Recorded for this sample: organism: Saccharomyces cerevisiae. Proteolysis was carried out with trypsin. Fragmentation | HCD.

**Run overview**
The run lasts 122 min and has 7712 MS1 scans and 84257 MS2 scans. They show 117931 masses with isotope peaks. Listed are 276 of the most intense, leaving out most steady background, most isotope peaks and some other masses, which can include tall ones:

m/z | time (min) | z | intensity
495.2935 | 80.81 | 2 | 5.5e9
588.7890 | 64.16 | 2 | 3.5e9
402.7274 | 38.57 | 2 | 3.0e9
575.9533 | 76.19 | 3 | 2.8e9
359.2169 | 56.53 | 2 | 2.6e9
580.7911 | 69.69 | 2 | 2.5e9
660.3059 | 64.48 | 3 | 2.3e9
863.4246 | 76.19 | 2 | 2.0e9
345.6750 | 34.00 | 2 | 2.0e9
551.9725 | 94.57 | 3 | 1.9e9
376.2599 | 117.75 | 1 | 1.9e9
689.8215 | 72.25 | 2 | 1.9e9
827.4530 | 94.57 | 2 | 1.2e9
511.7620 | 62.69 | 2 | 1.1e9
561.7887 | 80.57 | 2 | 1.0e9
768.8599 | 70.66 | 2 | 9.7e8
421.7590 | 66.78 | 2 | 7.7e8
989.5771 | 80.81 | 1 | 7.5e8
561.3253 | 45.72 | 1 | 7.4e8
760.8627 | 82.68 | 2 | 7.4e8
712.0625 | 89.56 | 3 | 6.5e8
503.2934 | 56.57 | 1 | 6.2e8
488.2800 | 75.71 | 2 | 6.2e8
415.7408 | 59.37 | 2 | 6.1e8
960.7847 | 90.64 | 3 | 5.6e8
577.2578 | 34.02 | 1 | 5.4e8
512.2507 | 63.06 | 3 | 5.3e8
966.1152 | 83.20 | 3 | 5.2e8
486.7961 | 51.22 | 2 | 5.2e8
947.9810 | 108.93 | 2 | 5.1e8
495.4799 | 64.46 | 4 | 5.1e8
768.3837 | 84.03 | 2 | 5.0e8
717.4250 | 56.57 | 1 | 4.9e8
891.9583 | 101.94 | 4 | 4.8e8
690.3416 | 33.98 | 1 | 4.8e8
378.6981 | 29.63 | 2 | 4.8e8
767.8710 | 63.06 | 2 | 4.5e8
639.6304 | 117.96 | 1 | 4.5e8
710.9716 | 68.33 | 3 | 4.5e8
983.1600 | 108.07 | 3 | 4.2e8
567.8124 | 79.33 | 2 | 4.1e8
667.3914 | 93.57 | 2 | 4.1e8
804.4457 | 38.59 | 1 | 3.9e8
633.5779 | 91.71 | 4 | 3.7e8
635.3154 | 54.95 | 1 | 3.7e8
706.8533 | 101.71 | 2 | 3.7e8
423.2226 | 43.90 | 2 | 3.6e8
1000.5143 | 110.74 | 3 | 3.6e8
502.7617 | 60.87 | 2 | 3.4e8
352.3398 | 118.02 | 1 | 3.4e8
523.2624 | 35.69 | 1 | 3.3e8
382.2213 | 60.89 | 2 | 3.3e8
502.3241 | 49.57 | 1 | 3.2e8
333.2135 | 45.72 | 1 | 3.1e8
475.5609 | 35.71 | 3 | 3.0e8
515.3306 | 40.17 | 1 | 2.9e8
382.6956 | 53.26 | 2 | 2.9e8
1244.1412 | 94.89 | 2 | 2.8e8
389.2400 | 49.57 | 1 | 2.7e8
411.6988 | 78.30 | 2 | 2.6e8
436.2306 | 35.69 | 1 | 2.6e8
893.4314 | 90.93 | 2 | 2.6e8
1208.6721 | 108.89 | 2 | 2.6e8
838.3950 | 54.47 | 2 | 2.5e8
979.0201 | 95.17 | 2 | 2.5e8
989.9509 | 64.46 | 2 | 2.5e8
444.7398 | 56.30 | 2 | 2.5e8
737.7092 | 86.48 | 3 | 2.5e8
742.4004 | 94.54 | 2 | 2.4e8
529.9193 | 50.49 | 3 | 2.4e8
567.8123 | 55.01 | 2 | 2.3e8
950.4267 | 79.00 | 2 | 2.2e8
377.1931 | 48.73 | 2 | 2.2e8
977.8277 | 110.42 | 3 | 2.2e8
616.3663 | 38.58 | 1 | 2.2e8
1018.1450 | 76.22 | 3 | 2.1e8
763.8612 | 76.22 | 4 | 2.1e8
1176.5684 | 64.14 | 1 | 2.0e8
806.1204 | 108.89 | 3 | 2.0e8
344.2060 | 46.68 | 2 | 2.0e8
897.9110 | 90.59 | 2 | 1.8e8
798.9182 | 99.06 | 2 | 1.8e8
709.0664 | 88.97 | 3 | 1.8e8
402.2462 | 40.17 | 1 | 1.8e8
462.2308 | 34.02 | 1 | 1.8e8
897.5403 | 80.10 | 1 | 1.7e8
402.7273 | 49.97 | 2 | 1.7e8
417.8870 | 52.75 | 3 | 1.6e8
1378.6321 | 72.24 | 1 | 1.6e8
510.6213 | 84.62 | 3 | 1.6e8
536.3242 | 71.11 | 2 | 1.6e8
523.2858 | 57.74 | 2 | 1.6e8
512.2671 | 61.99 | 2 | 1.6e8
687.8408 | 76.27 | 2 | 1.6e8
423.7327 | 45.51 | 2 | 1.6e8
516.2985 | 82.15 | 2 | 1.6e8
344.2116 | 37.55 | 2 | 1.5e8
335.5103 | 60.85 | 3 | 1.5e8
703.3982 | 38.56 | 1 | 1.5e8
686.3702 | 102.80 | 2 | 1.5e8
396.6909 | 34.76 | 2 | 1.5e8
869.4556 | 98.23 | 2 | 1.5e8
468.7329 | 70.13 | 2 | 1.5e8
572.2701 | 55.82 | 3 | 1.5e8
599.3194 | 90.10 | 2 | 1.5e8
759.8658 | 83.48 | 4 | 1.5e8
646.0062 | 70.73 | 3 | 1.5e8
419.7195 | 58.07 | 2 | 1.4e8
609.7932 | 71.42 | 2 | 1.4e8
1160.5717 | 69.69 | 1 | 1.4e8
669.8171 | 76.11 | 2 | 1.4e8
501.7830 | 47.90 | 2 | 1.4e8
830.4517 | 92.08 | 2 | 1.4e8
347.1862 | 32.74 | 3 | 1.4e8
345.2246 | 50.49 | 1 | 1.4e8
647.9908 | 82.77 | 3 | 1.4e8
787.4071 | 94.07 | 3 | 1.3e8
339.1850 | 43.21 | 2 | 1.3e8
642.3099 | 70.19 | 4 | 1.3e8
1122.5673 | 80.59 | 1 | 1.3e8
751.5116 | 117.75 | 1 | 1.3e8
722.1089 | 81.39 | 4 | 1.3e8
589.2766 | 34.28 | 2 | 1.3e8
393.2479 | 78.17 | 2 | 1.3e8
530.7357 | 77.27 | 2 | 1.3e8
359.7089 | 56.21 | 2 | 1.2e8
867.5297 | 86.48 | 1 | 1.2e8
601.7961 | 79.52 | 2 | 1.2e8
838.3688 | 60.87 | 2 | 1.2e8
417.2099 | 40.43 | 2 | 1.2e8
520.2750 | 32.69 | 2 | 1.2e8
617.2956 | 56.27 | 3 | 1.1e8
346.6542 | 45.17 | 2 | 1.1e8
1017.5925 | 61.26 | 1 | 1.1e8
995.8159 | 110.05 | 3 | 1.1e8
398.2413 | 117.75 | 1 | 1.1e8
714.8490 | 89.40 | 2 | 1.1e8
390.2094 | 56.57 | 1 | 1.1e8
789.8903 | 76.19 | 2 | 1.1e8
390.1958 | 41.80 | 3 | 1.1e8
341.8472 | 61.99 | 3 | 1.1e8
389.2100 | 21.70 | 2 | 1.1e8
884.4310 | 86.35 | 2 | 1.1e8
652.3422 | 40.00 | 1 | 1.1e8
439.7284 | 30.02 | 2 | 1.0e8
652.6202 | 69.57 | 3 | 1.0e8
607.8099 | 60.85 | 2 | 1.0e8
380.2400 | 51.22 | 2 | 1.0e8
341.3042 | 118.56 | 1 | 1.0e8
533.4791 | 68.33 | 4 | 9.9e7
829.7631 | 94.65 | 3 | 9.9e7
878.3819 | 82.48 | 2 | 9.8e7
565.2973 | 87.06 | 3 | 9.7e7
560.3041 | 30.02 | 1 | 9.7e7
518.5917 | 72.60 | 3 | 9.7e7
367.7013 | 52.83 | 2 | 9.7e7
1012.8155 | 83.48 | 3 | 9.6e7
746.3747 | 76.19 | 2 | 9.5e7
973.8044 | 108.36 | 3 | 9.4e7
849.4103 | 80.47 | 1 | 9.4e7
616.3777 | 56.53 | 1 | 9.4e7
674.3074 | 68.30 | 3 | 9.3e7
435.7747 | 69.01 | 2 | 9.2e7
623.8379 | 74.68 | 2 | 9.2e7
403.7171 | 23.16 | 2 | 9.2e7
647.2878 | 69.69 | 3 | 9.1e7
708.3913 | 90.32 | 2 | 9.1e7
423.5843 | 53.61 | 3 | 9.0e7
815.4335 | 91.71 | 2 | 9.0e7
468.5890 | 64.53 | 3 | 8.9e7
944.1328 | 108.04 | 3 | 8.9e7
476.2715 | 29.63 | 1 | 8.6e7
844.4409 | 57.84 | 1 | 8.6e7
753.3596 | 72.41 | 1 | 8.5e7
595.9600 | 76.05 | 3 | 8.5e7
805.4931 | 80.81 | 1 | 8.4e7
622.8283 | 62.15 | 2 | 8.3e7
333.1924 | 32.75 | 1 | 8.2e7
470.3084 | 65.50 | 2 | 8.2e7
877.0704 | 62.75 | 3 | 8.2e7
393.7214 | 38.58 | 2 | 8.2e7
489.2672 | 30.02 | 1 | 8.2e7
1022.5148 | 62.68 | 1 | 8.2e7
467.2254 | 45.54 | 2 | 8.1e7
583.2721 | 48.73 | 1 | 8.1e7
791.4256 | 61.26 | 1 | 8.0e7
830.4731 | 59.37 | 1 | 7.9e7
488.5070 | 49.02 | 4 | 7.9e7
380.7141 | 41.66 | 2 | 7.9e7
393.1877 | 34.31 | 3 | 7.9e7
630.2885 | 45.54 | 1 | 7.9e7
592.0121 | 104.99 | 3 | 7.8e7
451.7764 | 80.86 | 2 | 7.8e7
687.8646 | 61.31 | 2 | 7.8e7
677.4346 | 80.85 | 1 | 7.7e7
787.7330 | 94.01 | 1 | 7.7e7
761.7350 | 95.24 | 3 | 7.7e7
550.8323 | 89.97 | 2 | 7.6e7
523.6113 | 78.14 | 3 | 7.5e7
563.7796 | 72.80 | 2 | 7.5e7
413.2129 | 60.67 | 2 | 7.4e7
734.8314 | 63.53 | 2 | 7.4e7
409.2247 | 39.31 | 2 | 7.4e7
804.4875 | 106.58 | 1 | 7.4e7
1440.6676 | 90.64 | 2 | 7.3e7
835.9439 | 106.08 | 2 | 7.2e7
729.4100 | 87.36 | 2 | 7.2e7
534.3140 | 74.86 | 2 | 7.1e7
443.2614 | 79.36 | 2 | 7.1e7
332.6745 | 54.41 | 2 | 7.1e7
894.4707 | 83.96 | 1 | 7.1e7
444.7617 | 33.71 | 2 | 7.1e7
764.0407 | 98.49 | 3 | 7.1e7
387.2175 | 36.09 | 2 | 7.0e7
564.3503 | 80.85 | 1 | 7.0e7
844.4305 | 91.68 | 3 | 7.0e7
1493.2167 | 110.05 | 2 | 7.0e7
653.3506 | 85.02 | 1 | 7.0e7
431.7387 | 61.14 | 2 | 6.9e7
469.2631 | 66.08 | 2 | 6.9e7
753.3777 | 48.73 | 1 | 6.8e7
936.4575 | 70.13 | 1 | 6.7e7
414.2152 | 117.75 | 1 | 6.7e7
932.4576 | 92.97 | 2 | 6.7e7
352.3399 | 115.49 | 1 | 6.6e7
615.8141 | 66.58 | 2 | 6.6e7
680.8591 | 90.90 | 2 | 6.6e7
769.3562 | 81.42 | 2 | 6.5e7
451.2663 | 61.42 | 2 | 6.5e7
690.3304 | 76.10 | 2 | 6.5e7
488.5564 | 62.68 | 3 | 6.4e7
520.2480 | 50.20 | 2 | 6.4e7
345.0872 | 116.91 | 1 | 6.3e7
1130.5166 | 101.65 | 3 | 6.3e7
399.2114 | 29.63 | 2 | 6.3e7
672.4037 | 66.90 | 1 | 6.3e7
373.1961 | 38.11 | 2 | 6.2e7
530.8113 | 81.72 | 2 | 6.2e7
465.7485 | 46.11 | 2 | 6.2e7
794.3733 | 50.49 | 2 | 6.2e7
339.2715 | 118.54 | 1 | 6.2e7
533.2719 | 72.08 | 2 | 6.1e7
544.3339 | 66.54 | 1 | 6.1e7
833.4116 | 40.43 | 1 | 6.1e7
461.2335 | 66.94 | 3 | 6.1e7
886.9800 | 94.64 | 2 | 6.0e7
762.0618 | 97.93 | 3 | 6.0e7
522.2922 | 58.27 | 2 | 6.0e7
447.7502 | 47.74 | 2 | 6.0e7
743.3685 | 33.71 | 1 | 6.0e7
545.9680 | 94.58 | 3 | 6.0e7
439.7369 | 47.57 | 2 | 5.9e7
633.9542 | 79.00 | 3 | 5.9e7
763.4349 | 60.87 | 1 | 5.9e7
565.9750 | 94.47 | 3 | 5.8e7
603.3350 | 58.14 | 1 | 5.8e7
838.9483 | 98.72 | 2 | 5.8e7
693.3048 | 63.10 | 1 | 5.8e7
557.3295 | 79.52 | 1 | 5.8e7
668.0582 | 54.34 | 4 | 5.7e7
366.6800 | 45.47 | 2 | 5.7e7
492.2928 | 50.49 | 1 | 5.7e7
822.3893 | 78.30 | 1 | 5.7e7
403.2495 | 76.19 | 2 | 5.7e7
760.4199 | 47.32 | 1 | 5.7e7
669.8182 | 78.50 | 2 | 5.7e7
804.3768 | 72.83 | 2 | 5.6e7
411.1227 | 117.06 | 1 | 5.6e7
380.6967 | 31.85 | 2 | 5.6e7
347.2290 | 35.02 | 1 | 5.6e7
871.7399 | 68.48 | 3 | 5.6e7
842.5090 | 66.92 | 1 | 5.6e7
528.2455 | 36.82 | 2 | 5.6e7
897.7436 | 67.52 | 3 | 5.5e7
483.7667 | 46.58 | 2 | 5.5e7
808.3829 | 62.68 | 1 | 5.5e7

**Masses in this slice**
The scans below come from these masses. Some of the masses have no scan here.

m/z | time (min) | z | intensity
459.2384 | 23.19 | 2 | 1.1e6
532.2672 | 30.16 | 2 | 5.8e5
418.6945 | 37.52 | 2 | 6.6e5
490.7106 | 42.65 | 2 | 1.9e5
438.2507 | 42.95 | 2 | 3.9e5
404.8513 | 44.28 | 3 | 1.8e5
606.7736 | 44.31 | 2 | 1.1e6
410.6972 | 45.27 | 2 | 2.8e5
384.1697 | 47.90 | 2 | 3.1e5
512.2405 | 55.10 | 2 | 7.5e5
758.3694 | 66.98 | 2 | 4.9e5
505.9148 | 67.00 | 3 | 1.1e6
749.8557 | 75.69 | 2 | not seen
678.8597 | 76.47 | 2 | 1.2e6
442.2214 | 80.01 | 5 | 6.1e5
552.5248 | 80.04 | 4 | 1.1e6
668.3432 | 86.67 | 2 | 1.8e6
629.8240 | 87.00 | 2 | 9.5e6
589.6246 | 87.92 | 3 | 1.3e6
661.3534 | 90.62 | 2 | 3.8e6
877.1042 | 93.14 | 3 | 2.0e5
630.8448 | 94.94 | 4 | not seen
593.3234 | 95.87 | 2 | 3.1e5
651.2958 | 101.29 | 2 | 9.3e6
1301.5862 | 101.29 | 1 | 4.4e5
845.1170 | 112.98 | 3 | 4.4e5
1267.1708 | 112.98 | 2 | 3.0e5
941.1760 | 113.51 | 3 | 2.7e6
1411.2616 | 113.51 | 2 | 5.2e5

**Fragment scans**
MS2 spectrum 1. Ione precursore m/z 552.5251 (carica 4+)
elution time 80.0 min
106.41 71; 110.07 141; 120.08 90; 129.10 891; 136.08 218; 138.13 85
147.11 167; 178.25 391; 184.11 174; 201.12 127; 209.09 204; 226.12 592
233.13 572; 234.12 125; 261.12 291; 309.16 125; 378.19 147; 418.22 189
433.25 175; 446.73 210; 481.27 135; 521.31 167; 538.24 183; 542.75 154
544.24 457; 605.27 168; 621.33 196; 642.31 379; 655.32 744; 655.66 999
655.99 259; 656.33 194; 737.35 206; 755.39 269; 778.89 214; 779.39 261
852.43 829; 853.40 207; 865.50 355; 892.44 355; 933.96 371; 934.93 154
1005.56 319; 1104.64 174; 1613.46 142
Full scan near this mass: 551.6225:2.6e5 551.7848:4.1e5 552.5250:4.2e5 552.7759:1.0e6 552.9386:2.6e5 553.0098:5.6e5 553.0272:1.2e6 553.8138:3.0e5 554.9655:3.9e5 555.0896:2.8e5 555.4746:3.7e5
Potential peptides:
#1 DKPYFDAEHVIHISHGWR, probability 0.99
Identified fragments: 418.22 y3, 642.31 y5, 755.39 y6, 892.44 y7, 446.73 y7(2+), 1005.56 y8, 621.33 y10(2+), 778.89 y13(2+), 852.43 y14(2+), 933.96 y15(2+), 655.32 y16(3+), 226.12 b2-H2O, 110.07 immonium H, 120.08 immonium F, 136.08 immonium Y, 655.66 y16(3+) 13C, 779.39 y13(2+) 13C

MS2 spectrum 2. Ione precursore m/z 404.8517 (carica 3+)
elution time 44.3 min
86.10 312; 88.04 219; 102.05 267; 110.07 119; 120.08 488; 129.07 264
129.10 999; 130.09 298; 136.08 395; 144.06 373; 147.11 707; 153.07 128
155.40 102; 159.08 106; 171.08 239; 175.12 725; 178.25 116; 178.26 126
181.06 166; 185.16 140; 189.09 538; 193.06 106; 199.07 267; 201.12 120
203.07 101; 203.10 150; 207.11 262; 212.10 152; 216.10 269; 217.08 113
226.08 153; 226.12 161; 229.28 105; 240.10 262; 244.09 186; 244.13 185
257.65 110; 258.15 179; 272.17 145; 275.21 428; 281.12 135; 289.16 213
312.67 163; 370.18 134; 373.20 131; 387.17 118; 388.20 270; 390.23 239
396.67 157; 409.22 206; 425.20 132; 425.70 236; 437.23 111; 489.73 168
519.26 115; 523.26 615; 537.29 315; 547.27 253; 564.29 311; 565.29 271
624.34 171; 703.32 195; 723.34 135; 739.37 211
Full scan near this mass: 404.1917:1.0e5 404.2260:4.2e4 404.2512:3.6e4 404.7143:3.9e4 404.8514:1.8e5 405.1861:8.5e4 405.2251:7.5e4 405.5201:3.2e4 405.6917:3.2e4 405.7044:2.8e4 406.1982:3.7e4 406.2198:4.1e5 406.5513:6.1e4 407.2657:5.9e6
Potential peptides:
#1 DTEQDSFDKK, probability 0.98
Identified fragments: 147.11 y1, 275.21 y2, 390.23 y3, 624.34 y5, 312.67 y5(2+), 739.37 y6, 370.18 y6(2+), 217.08 b2, 129.10 y1-H2O, 130.09 y1-NH3, 425.20 y7-H2O(2+), 425.70 y7-NH3(2+), 489.73 y8-H2O(2+), 199.07 b2-H2O, 88.04 a1, 189.09 a2, 102.05 immonium E, 120.08 immonium F

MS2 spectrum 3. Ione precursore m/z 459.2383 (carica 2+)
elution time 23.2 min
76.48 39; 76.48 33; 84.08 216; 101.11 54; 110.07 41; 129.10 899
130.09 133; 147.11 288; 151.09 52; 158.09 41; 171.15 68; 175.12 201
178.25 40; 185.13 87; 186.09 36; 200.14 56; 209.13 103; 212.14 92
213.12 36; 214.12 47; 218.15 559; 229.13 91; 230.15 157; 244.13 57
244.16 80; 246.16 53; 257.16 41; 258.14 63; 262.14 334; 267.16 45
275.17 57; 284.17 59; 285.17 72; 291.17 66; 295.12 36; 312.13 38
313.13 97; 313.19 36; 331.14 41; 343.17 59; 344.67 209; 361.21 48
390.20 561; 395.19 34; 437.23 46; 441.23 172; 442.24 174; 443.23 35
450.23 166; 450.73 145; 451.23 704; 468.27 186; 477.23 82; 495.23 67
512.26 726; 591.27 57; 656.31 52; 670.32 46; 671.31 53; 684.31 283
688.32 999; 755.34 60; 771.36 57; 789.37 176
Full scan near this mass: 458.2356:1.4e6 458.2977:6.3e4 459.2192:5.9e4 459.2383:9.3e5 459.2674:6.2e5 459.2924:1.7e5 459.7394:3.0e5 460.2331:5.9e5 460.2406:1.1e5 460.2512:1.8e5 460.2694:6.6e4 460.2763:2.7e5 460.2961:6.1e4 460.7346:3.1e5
Potential peptides:
#1 KTPNGEGSK, probability 0.99
Identified fragments: 147.11 y1, 291.17 y3, 477.23 y5, 591.27 y6, 688.32 y7, 344.67 y7(2+), 789.37 y8, 395.19 y8(2+), 230.15 b2, 771.36 b8, 129.10 y1-H2O, 130.09 y1-NH3, 670.32 y7-H2O, 212.14 b2-H2O, 213.12 b2-NH3, 101.11 a1, 450.23 prec-H2O(2+), 450.73 prec-NH3(2+), 84.08 immonium K-NH3

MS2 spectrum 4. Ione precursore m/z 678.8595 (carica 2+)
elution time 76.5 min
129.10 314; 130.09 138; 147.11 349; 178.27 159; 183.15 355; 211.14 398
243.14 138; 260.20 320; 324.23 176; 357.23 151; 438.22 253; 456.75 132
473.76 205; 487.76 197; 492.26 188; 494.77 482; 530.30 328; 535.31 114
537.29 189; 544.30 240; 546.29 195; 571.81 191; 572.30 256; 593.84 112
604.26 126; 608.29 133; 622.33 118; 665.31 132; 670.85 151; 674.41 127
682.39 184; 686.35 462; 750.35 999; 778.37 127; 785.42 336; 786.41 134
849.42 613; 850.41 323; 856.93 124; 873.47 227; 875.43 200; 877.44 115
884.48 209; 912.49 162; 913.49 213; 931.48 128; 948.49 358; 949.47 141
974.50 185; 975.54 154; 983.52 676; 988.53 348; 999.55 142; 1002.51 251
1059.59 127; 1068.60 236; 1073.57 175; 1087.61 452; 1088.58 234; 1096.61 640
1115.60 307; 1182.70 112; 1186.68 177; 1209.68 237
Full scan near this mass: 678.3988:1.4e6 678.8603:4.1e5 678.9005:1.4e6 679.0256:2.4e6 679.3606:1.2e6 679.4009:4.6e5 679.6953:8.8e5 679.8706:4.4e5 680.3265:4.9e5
Potential peptides: not identified

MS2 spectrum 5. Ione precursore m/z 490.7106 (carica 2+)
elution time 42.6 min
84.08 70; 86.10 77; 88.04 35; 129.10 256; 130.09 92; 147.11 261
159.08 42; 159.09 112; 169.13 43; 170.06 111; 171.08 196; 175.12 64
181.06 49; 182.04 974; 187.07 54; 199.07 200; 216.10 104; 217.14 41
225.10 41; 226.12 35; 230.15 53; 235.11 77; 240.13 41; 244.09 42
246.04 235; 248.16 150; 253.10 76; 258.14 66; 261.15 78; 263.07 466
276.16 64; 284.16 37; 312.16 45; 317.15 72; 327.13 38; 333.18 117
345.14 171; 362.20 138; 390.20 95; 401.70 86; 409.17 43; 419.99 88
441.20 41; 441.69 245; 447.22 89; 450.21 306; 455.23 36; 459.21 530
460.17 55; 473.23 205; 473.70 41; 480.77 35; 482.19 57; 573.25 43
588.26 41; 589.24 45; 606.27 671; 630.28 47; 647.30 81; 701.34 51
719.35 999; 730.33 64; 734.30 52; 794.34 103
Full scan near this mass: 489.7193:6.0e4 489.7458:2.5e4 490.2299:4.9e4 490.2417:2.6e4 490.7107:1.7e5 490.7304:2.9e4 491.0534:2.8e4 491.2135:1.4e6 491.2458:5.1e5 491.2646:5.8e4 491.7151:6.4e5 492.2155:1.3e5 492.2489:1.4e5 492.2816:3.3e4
Potential peptides:
#1 WM[+15.9949]QENEK, probability 0.90
Identified fragments: 147.11 y1, 276.16 y2, 390.20 y3, 647.30 y5, 794.34 y6, 129.10 y1-H2O, 130.09 y1-NH3, 258.14 y2-H2O, 630.28 y5-NH3, 730.33 y6-CH4SO, 482.19 prec-NH3(2+), 84.08 immonium K-NH3, 159.09 immonium W

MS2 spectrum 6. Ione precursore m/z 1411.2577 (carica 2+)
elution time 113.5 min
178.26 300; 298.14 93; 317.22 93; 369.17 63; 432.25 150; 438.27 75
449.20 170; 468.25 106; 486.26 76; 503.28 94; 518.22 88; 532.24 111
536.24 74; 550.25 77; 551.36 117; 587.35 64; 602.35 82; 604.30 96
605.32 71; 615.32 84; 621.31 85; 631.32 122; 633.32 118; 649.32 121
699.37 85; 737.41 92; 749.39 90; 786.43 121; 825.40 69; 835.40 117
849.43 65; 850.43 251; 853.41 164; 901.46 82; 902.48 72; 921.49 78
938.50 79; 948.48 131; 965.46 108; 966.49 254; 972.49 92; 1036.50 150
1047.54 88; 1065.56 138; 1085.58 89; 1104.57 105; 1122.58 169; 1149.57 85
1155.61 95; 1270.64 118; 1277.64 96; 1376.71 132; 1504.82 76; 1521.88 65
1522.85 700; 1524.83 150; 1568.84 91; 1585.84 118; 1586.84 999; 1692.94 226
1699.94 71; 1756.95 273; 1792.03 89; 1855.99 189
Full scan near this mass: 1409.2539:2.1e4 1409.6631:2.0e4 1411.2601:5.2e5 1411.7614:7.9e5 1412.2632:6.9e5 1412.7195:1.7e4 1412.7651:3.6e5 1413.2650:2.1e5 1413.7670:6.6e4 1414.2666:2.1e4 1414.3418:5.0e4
Potential peptides:
#1 YGIDTVFGIVGIPIVQLADTM[+15.9949]VAN[+0.9840]GIK, probability 0.98
Identified fragments: 317.22 y3, 432.25 y4, 503.28 y5, 602.35 y6, 749.39 y7, 850.43 y8, 965.46 y9, 1036.50 y10, 1149.57 y11, 1277.64 y12, 1376.71 y13, 1586.84 y15, 1699.94 y16, 1756.95 y17, 1855.99 y18, 449.20 b4, 550.25 b5, 649.32 b6, 853.41 b8, 966.49 b9, 1065.56 b10, 1122.58 b11, 486.26 y5-NH3, 786.43 y8-CH4SO, 901.46 y9-CH4SO, 972.49 y10-CH4SO, 1085.58 y11-CH4SO, 1522.85 y15-CH4SO, 1568.84 y15-H2O, 1692.94 y17-CH4SO, 532.24 b5-H2O, 631.32 b6-H2O, 835.40 b8-H2O, 948.48 b9-H2O, 1047.54 b10-H2O, 1104.57 b11-H2O, 938.50 a9, 438.27 int PIVQ, 551.36 int PIVQL

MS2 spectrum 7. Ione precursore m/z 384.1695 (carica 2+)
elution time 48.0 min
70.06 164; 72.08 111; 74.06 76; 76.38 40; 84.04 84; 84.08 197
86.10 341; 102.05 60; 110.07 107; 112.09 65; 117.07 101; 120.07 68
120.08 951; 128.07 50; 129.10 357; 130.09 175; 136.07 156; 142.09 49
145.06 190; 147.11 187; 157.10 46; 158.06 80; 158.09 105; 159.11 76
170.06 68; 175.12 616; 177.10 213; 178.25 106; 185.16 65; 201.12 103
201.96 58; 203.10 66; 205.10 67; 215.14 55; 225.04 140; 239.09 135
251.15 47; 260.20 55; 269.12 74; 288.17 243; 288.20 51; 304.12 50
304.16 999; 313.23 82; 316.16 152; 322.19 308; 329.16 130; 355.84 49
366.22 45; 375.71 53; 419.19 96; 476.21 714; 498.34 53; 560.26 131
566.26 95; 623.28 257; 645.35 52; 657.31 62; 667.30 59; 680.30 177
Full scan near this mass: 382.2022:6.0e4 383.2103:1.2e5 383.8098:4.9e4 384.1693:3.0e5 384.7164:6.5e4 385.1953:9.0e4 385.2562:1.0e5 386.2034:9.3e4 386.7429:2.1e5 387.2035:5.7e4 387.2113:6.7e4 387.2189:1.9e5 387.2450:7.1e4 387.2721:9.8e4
Potential peptides:
#1 SGFGDER, probability 0.99
Identified fragments: 175.12 y1, 304.16 y2, 419.19 y3, 476.21 y4, 623.28 y5, 680.30 y6, 145.06 b2, 158.09 y1-NH3, 117.07 a2, 177.10 int GF-CO, 205.10 int GF, 84.04 immonium E-H2O, 102.05 immonium E, 112.09 immonium R-NH3, 120.08 immonium F

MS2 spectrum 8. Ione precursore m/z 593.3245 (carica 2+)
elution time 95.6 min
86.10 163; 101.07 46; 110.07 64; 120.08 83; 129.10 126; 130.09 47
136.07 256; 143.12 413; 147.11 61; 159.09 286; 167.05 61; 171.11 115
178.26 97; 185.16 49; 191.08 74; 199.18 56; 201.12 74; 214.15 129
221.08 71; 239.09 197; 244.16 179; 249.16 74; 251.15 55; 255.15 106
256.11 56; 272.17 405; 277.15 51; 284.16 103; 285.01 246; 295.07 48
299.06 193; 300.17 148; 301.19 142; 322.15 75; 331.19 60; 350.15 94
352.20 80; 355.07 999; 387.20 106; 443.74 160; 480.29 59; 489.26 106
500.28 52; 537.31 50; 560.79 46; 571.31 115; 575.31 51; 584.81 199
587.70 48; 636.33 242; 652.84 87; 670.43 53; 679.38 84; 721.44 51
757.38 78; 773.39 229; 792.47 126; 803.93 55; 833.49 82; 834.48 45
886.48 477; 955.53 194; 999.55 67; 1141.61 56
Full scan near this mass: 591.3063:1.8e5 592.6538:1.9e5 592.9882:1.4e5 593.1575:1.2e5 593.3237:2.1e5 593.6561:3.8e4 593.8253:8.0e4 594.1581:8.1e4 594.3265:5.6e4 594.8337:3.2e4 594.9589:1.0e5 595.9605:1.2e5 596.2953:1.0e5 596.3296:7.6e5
Potential peptides:
#1 WILHFGTSPK, probability 0.99
Identified fragments: 147.11 y1, 244.16 y2, 331.19 y3, 489.26 y5, 636.33 y6, 773.39 y7, 387.20 y7(2+), 886.48 y8, 443.74 y8(2+), 500.28 y9(2+), 300.17 b2, 129.10 y1-H2O, 130.09 y1-NH3, 272.17 a2, 584.81 prec-NH3(2+), 86.10 immonium L/I, 110.07 immonium H, 120.08 immonium F, 159.09 immonium W

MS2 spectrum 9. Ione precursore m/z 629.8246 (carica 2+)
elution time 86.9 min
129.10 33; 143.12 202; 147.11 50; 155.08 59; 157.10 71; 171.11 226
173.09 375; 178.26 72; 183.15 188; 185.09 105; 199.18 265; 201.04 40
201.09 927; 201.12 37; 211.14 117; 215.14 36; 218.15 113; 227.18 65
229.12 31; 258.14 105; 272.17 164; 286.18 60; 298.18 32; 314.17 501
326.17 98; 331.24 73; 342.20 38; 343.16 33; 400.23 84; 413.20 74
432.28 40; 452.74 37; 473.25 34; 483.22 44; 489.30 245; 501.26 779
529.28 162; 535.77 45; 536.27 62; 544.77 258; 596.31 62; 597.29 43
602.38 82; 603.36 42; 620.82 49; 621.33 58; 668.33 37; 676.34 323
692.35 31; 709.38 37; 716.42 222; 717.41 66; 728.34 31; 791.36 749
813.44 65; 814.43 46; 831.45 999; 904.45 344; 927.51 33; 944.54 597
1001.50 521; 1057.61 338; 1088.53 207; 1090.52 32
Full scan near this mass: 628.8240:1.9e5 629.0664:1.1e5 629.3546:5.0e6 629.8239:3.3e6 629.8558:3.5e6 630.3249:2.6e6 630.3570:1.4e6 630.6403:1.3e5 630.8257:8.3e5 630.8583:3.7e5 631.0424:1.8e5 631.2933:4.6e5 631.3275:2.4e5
Potential peptides:
#1 GISPLDFEQPR, probability 0.99
Identified fragments: 272.17 y2, 400.23 y3, 529.28 y4, 676.34 y5, 791.36 y6, 904.45 y7, 1001.50 y8, 501.26 y8(2+), 1088.53 y9, 544.77 y9(2+), 171.11 b2, 258.14 b3, 535.77 y9-H2O(2+), 143.12 a2, 620.82 prec-H2O(2+), 326.17 int PLD, 413.20 int SPLD

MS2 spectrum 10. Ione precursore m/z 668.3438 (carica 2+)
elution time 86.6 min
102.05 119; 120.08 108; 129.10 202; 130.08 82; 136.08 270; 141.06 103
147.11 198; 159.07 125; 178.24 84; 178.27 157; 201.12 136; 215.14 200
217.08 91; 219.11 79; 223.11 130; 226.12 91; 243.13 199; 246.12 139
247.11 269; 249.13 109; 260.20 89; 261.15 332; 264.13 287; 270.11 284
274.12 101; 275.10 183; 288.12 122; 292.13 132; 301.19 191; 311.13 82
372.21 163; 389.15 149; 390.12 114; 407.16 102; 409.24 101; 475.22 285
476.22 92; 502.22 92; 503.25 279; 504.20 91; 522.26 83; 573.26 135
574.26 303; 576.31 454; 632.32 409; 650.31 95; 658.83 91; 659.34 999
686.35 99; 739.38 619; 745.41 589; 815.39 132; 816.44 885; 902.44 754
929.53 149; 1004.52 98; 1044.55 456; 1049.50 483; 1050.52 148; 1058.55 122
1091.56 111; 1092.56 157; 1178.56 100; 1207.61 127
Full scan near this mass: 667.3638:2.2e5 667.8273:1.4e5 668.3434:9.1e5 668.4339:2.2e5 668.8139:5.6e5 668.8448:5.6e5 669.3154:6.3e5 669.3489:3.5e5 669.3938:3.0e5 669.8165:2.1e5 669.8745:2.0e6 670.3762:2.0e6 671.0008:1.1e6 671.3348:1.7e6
Potential peptides:
#1 QYDLAIELENK, probability 0.99
Identified fragments: 147.11 y1, 261.15 y2, 632.32 y5, 745.41 y6, 816.44 y7, 929.53 y8, 1044.55 y9, 1207.61 y10, 292.13 b2, 407.16 b3, 129.10 y1-H2O, 274.12 b2-H2O, 275.10 b2-NH3, 389.15 b3-H2O, 390.12 b3-NH3, 502.22 b4-H2O, 573.26 b5-H2O, 574.26 b5-NH3, 686.35 b6-H2O, 815.39 b7-H2O, 264.13 a2, 659.34 prec-H2O(2+), 215.14 int IE-CO, 243.13 int IE, 102.05 immonium E, 136.08 immonium Y

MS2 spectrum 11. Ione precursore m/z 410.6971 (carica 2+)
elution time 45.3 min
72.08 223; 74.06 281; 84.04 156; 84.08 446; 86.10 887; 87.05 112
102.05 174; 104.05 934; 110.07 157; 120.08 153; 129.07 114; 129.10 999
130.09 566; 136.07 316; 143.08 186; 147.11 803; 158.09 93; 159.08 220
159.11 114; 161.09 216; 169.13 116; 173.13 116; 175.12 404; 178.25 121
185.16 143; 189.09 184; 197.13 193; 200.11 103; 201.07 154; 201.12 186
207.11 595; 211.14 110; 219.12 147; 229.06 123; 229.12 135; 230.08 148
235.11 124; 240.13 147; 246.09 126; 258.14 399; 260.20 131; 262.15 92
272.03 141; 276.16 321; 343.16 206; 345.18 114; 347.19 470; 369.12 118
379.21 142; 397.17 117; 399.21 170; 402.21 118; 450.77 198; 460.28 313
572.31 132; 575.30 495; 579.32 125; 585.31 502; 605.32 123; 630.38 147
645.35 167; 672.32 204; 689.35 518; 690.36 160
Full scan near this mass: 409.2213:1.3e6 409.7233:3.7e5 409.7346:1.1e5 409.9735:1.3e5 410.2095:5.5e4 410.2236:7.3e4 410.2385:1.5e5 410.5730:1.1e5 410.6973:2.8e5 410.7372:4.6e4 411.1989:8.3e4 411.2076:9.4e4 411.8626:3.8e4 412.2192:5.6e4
Potential peptides:
#1 MNDIAEK, probability 0.99
Identified fragments: 147.11 y1, 276.16 y2, 347.19 y3, 460.28 y4, 575.30 y5, 689.35 y6, 246.09 b2, 129.10 y1-H2O, 130.09 y1-NH3, 258.14 y2-H2O, 672.32 y6-NH3, 229.06 b2-NH3, 343.16 int NDI, 84.04 immonium E-H2O, 84.08 immonium K-NH3, 86.10 immonium L/I, 87.05 immonium N, 102.05 immonium E, 104.05 immonium M

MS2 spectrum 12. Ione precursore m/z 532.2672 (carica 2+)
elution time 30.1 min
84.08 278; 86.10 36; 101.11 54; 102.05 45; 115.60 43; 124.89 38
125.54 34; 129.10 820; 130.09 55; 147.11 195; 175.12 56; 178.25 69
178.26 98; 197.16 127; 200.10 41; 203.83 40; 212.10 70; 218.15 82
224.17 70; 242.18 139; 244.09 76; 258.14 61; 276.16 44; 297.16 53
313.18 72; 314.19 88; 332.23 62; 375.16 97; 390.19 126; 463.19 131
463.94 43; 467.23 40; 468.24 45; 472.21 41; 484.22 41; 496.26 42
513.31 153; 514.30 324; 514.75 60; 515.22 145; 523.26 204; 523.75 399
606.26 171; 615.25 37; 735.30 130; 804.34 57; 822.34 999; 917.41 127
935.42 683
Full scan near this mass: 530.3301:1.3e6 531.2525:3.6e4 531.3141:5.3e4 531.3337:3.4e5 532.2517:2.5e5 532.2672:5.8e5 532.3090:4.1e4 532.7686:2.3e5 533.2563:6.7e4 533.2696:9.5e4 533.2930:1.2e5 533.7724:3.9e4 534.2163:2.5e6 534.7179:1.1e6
Potential peptides:
#1 KLSESENEK, probability 0.99
Identified fragments: 147.11 y1, 390.19 y3, 606.26 y5, 735.30 y6, 822.34 y7, 935.42 y8, 242.18 b2, 917.41 b8, 129.10 y1-H2O, 130.09 y1-NH3, 258.14 y2-H2O, 224.17 b2-H2O, 101.11 a1, 523.26 prec-H2O(2+), 523.75 prec-NH3(2+), 244.09 int EN, 84.08 immonium K-NH3, 86.10 immonium L/I, 102.05 immonium E

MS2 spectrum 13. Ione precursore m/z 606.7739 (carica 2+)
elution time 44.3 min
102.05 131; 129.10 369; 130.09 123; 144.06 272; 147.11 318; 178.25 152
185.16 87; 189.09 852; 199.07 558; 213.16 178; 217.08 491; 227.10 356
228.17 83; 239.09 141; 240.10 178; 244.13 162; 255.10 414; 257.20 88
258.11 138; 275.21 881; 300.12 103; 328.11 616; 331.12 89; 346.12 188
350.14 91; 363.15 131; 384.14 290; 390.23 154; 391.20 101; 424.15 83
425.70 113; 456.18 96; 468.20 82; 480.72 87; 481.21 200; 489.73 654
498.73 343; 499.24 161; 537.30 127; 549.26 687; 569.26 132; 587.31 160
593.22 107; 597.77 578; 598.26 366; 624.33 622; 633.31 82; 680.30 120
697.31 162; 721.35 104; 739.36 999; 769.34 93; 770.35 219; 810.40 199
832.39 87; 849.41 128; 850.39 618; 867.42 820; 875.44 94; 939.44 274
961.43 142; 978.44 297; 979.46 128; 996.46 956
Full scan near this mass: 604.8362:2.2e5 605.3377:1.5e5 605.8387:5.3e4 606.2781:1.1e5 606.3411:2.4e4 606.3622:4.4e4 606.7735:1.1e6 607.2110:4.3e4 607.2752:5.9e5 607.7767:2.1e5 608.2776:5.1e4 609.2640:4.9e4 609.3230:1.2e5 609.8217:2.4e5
Same neutral mass as scan 2, at another charge and at about the same time. Recurring here: scan 2's b2, y1, y2, y3, y5 and y6.
Potential peptides:
#1 DTEQDSFDKK, probability 0.99
Identified fragments: 147.11 y1, 275.21 y2, 390.23 y3, 537.30 y4, 624.33 y5, 739.36 y6, 867.42 y7, 996.46 y8, 498.73 y8(2+), 549.26 y9(2+), 217.08 b2, 346.12 b3, 129.10 y1-H2O, 130.09 y1-NH3, 257.20 y2-H2O, 721.35 y6-H2O, 849.41 y7-H2O, 850.39 y7-NH3, 425.70 y7-NH3(2+), 978.44 y8-H2O, 489.73 y8-H2O(2+), 199.07 b2-H2O, 328.11 b3-H2O, 456.18 b4-H2O, 189.09 a2, 597.77 prec-H2O(2+), 598.26 prec-NH3(2+), 240.10 int EQ-H2O, 244.13 int DK, 258.11 int EQ, 331.12 int QDS, 391.20 int FDK, 102.05 immonium E

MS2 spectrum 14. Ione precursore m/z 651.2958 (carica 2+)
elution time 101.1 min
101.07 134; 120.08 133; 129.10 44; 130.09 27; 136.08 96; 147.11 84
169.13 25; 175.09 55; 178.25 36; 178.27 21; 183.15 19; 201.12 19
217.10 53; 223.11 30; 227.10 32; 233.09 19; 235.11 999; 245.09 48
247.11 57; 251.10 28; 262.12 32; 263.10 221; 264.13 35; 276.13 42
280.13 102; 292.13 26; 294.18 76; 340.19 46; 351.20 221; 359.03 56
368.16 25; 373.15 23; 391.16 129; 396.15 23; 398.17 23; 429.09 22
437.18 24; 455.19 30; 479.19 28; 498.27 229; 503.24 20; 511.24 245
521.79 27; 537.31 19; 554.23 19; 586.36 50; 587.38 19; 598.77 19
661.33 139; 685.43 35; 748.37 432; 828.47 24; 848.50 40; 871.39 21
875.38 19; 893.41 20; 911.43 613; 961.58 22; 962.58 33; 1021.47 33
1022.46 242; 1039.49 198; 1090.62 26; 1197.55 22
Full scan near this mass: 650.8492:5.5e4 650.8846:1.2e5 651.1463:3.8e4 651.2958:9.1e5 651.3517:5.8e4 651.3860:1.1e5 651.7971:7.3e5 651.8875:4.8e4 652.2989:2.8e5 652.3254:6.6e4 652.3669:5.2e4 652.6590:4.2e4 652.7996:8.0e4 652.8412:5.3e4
Potential peptides:
#1 DFQYSYFGFK, probability 0.99
Identified fragments: 147.11 y1, 294.18 y2, 351.20 y3, 498.27 y4, 661.33 y5, 748.37 y6, 911.43 y7, 1039.49 y8, 263.10 b2, 391.16 b3, 554.23 b4, 129.10 y1-H2O, 130.09 y1-NH3, 893.41 y7-H2O, 1021.47 y8-H2O, 1022.46 y8-NH3, 511.24 y8-H2O(2+), 245.09 b2-H2O, 373.15 b3-H2O, 235.11 a2, 223.11 int YS-CO, 233.09 int YS-H2O, 251.10 int YS, 264.13 int QY-CO, 276.13 int FQ, 292.13 int QY, 368.16 int YFG, 398.17 int SYF, 455.19 int SYFG, 101.07 immonium Q, 120.08 immonium F, 136.08 immonium Y

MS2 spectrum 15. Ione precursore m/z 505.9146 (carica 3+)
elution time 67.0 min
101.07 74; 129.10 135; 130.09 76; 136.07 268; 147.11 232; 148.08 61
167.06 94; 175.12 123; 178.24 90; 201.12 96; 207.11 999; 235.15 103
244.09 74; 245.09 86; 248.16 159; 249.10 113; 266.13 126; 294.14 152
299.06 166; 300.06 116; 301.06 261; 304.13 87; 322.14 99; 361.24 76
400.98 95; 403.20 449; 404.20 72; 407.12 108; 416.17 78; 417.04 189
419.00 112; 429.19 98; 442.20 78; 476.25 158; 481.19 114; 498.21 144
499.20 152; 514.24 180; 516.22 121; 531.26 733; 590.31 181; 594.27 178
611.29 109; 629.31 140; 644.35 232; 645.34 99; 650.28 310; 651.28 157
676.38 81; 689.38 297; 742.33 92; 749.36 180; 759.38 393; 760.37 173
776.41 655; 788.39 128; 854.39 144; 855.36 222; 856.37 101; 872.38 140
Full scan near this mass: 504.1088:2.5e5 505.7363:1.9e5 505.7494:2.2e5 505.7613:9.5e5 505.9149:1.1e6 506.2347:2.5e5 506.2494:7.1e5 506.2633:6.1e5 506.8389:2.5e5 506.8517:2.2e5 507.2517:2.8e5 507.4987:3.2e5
Potential peptides:
#1 QHYSLQDLQNNR, probability 0.99
Identified fragments: 175.12 y1, 403.20 y3, 531.26 y4, 644.35 y5, 759.38 y6, 266.13 b2, 429.19 b3, 516.22 b4, 629.31 b5, 872.38 b7, 514.24 y4-NH3, 249.10 b2-NH3, 498.21 b4-H2O, 499.20 b4-NH3, 611.29 b5-H2O, 854.39 b7-H2O, 855.36 b7-NH3, 101.07 a1, 136.07 immonium Y

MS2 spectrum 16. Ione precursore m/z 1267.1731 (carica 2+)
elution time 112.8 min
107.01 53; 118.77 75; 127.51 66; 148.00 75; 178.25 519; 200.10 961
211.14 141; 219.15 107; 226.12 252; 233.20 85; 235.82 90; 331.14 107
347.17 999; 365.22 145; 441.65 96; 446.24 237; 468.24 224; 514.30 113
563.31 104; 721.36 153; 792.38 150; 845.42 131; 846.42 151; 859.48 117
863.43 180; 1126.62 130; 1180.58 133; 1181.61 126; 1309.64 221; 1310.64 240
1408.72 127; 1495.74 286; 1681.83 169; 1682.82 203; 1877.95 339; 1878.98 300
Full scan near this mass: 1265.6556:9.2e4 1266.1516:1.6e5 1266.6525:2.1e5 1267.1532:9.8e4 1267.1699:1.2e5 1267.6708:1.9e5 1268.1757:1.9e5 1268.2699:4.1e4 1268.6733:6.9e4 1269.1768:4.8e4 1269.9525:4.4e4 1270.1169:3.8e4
Potential peptides:
#1 AQFVPLPVSVSVEFAVAATDC[+71.0371]IAK, probability 0.90
Identified fragments: 721.36 y6, 792.38 y7, 863.43 y8, 1180.58 y11, 1309.64 y12, 1408.72 y13, 1495.74 y14, 1681.83 y16, 1877.95 y18, 200.10 b2, 347.17 b3, 446.24 b4, 845.42 y8-H2O, 846.42 y8-NH3, 211.14 int PL, 1310.64 y12 13C, 1682.82 y16 13C

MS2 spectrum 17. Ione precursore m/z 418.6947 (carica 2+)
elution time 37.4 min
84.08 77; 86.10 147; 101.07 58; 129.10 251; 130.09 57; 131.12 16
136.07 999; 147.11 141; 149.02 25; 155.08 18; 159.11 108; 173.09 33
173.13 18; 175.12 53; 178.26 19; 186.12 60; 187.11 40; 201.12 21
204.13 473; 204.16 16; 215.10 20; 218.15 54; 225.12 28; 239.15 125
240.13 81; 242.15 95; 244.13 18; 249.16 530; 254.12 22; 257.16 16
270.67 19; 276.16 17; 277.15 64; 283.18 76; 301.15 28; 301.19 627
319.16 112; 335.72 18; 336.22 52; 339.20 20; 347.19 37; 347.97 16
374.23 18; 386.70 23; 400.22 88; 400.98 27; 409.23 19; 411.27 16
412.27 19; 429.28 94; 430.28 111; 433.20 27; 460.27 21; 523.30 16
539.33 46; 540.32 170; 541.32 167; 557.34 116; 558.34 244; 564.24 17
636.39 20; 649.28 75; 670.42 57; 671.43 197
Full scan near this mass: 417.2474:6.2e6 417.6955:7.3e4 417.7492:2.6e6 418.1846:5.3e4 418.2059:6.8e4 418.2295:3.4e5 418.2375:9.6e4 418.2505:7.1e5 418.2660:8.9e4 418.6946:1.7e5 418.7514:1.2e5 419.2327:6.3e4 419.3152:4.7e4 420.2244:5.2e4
Compared with scan 11, this peptide measures about 16.00 Da heavier. Recurring here: scan 11's y1, y2, y3 and y4.
Potential peptides:
#1 M[+15.9949]NDIAEK, probability 0.90
Identified fragments: 147.11 y1, 276.16 y2, 347.19 y3, 460.27 y4, 129.10 y1-H2O, 130.09 y1-NH3, 386.70 prec-CH4SO(2+), 84.08 immonium K-NH3, 86.10 immonium L/I

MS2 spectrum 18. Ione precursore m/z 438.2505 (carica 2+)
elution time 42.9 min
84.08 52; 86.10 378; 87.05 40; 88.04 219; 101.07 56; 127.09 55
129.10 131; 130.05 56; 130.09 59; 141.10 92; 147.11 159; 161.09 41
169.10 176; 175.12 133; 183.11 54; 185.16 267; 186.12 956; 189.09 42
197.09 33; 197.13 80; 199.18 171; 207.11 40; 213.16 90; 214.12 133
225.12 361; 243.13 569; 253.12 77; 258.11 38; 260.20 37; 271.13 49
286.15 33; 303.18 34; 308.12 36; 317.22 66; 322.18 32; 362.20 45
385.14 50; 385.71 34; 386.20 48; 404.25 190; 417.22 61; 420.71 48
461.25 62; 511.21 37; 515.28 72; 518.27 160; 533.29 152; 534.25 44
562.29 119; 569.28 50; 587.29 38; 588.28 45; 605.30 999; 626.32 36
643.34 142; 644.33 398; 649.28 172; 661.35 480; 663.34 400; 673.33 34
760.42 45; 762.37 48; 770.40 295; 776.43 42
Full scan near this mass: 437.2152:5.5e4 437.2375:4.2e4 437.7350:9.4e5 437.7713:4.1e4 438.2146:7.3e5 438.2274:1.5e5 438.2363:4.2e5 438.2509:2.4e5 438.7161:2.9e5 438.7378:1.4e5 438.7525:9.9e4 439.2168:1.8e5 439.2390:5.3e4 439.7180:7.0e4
Potential peptides:
#1 VLTTTANR, probability 0.99
Identified fragments: 175.12 y1, 461.25 y4, 562.29 y5, 663.34 y6, 776.43 y7, 213.16 b2, 185.16 a2, 86.10 immonium L/I, 87.05 immonium N
Looks chimeric with: NVQESGIK (2+), giving 147.11 y1, 214.12 b2, 260.20 y2, 317.22 y3, 404.25 y4, 533.29 y5, 661.35 y6, 760.42 y7

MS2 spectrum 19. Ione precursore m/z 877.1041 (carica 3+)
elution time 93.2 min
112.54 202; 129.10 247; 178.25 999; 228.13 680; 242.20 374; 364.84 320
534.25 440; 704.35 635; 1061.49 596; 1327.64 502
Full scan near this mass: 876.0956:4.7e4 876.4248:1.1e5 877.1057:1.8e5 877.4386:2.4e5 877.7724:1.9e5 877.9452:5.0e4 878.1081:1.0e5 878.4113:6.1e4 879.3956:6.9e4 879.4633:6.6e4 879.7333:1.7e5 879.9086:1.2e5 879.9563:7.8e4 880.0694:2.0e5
Potential peptides:
#1 INLQGEDASLGQTQLDELGINSGEK, probability 0.60
Identified fragments: 534.25 y5, 704.35 y7, 228.13 b2, 1327.64 b13, 129.10 y1-H2O

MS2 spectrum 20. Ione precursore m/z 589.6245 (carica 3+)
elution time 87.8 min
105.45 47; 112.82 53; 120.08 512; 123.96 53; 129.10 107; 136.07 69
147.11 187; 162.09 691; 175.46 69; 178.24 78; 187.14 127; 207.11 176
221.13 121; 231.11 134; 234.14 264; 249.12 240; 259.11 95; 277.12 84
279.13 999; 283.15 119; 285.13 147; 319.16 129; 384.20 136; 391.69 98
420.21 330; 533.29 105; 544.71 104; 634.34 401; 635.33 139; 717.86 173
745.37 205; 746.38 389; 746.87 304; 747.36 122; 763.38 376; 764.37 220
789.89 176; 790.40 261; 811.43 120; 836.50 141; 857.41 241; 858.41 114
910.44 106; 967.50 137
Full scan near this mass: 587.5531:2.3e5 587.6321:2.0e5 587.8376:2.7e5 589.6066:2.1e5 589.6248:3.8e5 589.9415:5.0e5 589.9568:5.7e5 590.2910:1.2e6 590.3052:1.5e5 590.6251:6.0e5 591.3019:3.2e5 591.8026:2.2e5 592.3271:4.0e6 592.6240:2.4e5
Potential peptides:
#1 FHVLSDTGFETLTGDK, probability 0.99
Identified fragments: 147.11 y1, 319.16 y3, 420.21 y4, 533.29 y5, 634.34 y6, 763.38 y7, 910.44 y8, 285.13 b2, 384.20 b3, 857.41 b8, 129.10 y1-H2O, 745.37 y7-H2O, 391.69 b7-H2O(2+), 120.08 immonium F

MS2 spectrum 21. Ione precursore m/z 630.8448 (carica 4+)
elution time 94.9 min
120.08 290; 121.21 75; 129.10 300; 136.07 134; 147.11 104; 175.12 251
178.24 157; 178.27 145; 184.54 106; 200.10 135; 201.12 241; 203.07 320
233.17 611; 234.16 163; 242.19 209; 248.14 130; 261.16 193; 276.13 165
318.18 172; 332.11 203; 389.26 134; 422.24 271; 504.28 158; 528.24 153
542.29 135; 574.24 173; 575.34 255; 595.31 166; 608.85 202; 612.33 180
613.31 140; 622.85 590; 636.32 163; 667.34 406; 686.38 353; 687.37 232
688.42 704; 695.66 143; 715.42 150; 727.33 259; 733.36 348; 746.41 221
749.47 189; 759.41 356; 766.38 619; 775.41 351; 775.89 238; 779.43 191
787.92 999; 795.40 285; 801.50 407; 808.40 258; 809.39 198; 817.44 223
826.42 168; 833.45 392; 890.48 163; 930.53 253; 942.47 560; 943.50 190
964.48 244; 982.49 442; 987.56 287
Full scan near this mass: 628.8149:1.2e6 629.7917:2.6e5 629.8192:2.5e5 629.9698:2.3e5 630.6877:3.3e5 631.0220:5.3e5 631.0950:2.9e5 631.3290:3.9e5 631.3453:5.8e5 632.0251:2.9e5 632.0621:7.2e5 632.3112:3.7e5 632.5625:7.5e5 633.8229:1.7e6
Potential peptides:
#1 KIESLDFLGSLTHHEQAINVIR, probability 0.90
Identified fragments: 175.12 y1, 759.41 y13(2+), 787.92 y14(2+), 612.33 y16(3+), 242.19 b2, 686.38 b6, 833.45 b7, 636.32 b17(3+), 120.08 immonium F

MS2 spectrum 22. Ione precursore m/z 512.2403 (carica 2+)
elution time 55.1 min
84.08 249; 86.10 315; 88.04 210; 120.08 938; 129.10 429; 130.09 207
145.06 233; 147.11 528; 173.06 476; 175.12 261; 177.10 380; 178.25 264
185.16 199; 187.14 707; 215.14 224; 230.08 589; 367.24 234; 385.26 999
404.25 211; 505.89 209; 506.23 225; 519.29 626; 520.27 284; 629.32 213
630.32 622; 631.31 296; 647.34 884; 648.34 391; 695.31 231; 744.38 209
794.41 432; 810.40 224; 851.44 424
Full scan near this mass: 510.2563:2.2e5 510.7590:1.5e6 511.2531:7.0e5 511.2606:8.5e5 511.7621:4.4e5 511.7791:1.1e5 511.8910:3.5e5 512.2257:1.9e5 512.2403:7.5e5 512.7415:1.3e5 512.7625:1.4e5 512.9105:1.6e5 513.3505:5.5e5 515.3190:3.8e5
Potential peptides:
#1 DGGFQDGTVK, probability 0.99
Identified fragments: 147.11 y1, 404.25 y4, 519.29 y5, 647.34 y6, 794.41 y7, 851.44 y8, 173.06 b2, 230.08 b3, 129.10 y1-H2O, 130.09 y1-NH3, 629.32 y6-H2O, 630.32 y6-NH3, 88.04 a1, 145.06 a2, 84.08 immonium K-NH3, 120.08 immonium F

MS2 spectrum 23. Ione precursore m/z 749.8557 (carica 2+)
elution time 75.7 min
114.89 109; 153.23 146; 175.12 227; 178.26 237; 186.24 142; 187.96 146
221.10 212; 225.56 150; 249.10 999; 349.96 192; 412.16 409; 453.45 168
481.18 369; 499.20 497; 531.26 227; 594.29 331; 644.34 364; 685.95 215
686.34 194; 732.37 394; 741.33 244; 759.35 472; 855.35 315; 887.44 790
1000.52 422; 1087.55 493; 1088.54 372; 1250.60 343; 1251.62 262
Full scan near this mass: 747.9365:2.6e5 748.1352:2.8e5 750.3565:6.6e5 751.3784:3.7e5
Compared with scan 15, the neutral mass is about 17.03 Da lighter. Recurring here: that scan's y4 and y5. Moved by the same mass: that scan's b2 to 249.10, b3 to 412.16, b4 to 499.20, b7 to 855.35.
Potential peptides:
#1 [-17.0265]-QHYSLQDLQNNR, probability 0.99
Identified fragments: 531.26 y4, 644.34 y5, 887.44 y7, 1000.52 y8, 1087.55 y9, 1250.60 y10, 249.10 b2, 412.16 b3, 499.20 b4, 855.35 b7, 481.18 b4-H2O, 221.10 a2, 741.33 prec-NH3(2+)

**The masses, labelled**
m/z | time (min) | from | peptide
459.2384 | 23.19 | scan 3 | KTPNGEGSK
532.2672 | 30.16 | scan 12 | KLSESENEK
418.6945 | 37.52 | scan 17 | M[+15.9949]NDIAEK
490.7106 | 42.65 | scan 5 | WM[+15.9949]QENEK
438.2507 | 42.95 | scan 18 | VLTTTANR
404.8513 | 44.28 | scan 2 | DTEQDSFDKK
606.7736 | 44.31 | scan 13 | DTEQDSFDKK
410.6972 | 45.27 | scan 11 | MNDIAEK
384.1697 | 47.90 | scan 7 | SGFGDER
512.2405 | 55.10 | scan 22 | DGGFQDGTVK
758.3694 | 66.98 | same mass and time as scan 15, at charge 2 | QHYSLQDLQNNR
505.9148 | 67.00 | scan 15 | QHYSLQDLQNNR
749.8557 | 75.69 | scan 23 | [-17.0265]-QHYSLQDLQNNR
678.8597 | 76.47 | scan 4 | unknown
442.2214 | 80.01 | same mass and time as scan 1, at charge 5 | DKPYFDAEHVIHISHGWR
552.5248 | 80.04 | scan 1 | DKPYFDAEHVIHISHGWR
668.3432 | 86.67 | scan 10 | QYDLAIELENK
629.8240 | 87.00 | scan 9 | GISPLDFEQPR
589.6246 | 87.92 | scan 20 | FHVLSDTGFETLTGDK
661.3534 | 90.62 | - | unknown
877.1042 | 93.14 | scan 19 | INLQGEDASLGQTQLDELGINSGEK (uncertain)
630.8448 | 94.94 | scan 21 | KIESLDFLGSLTHHEQAINVIR
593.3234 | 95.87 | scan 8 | WILHFGTSPK
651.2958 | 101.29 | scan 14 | DFQYSYFGFK
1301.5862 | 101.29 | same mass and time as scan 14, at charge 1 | DFQYSYFGFK
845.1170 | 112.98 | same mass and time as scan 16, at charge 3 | AQFVPLPVSVSVEFAVAATDC[+71.0371]IAK
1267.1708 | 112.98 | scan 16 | AQFVPLPVSVSVEFAVAATDC[+71.0371]IAK
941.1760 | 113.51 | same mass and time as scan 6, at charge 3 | YGIDTVFGIVGIPIVQLADTM[+15.9949]VAN[+0.9840]GIK
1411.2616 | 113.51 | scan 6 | YGIDTVFGIVGIPIVQLADTM[+15.9949]VAN[+0.9840]GIK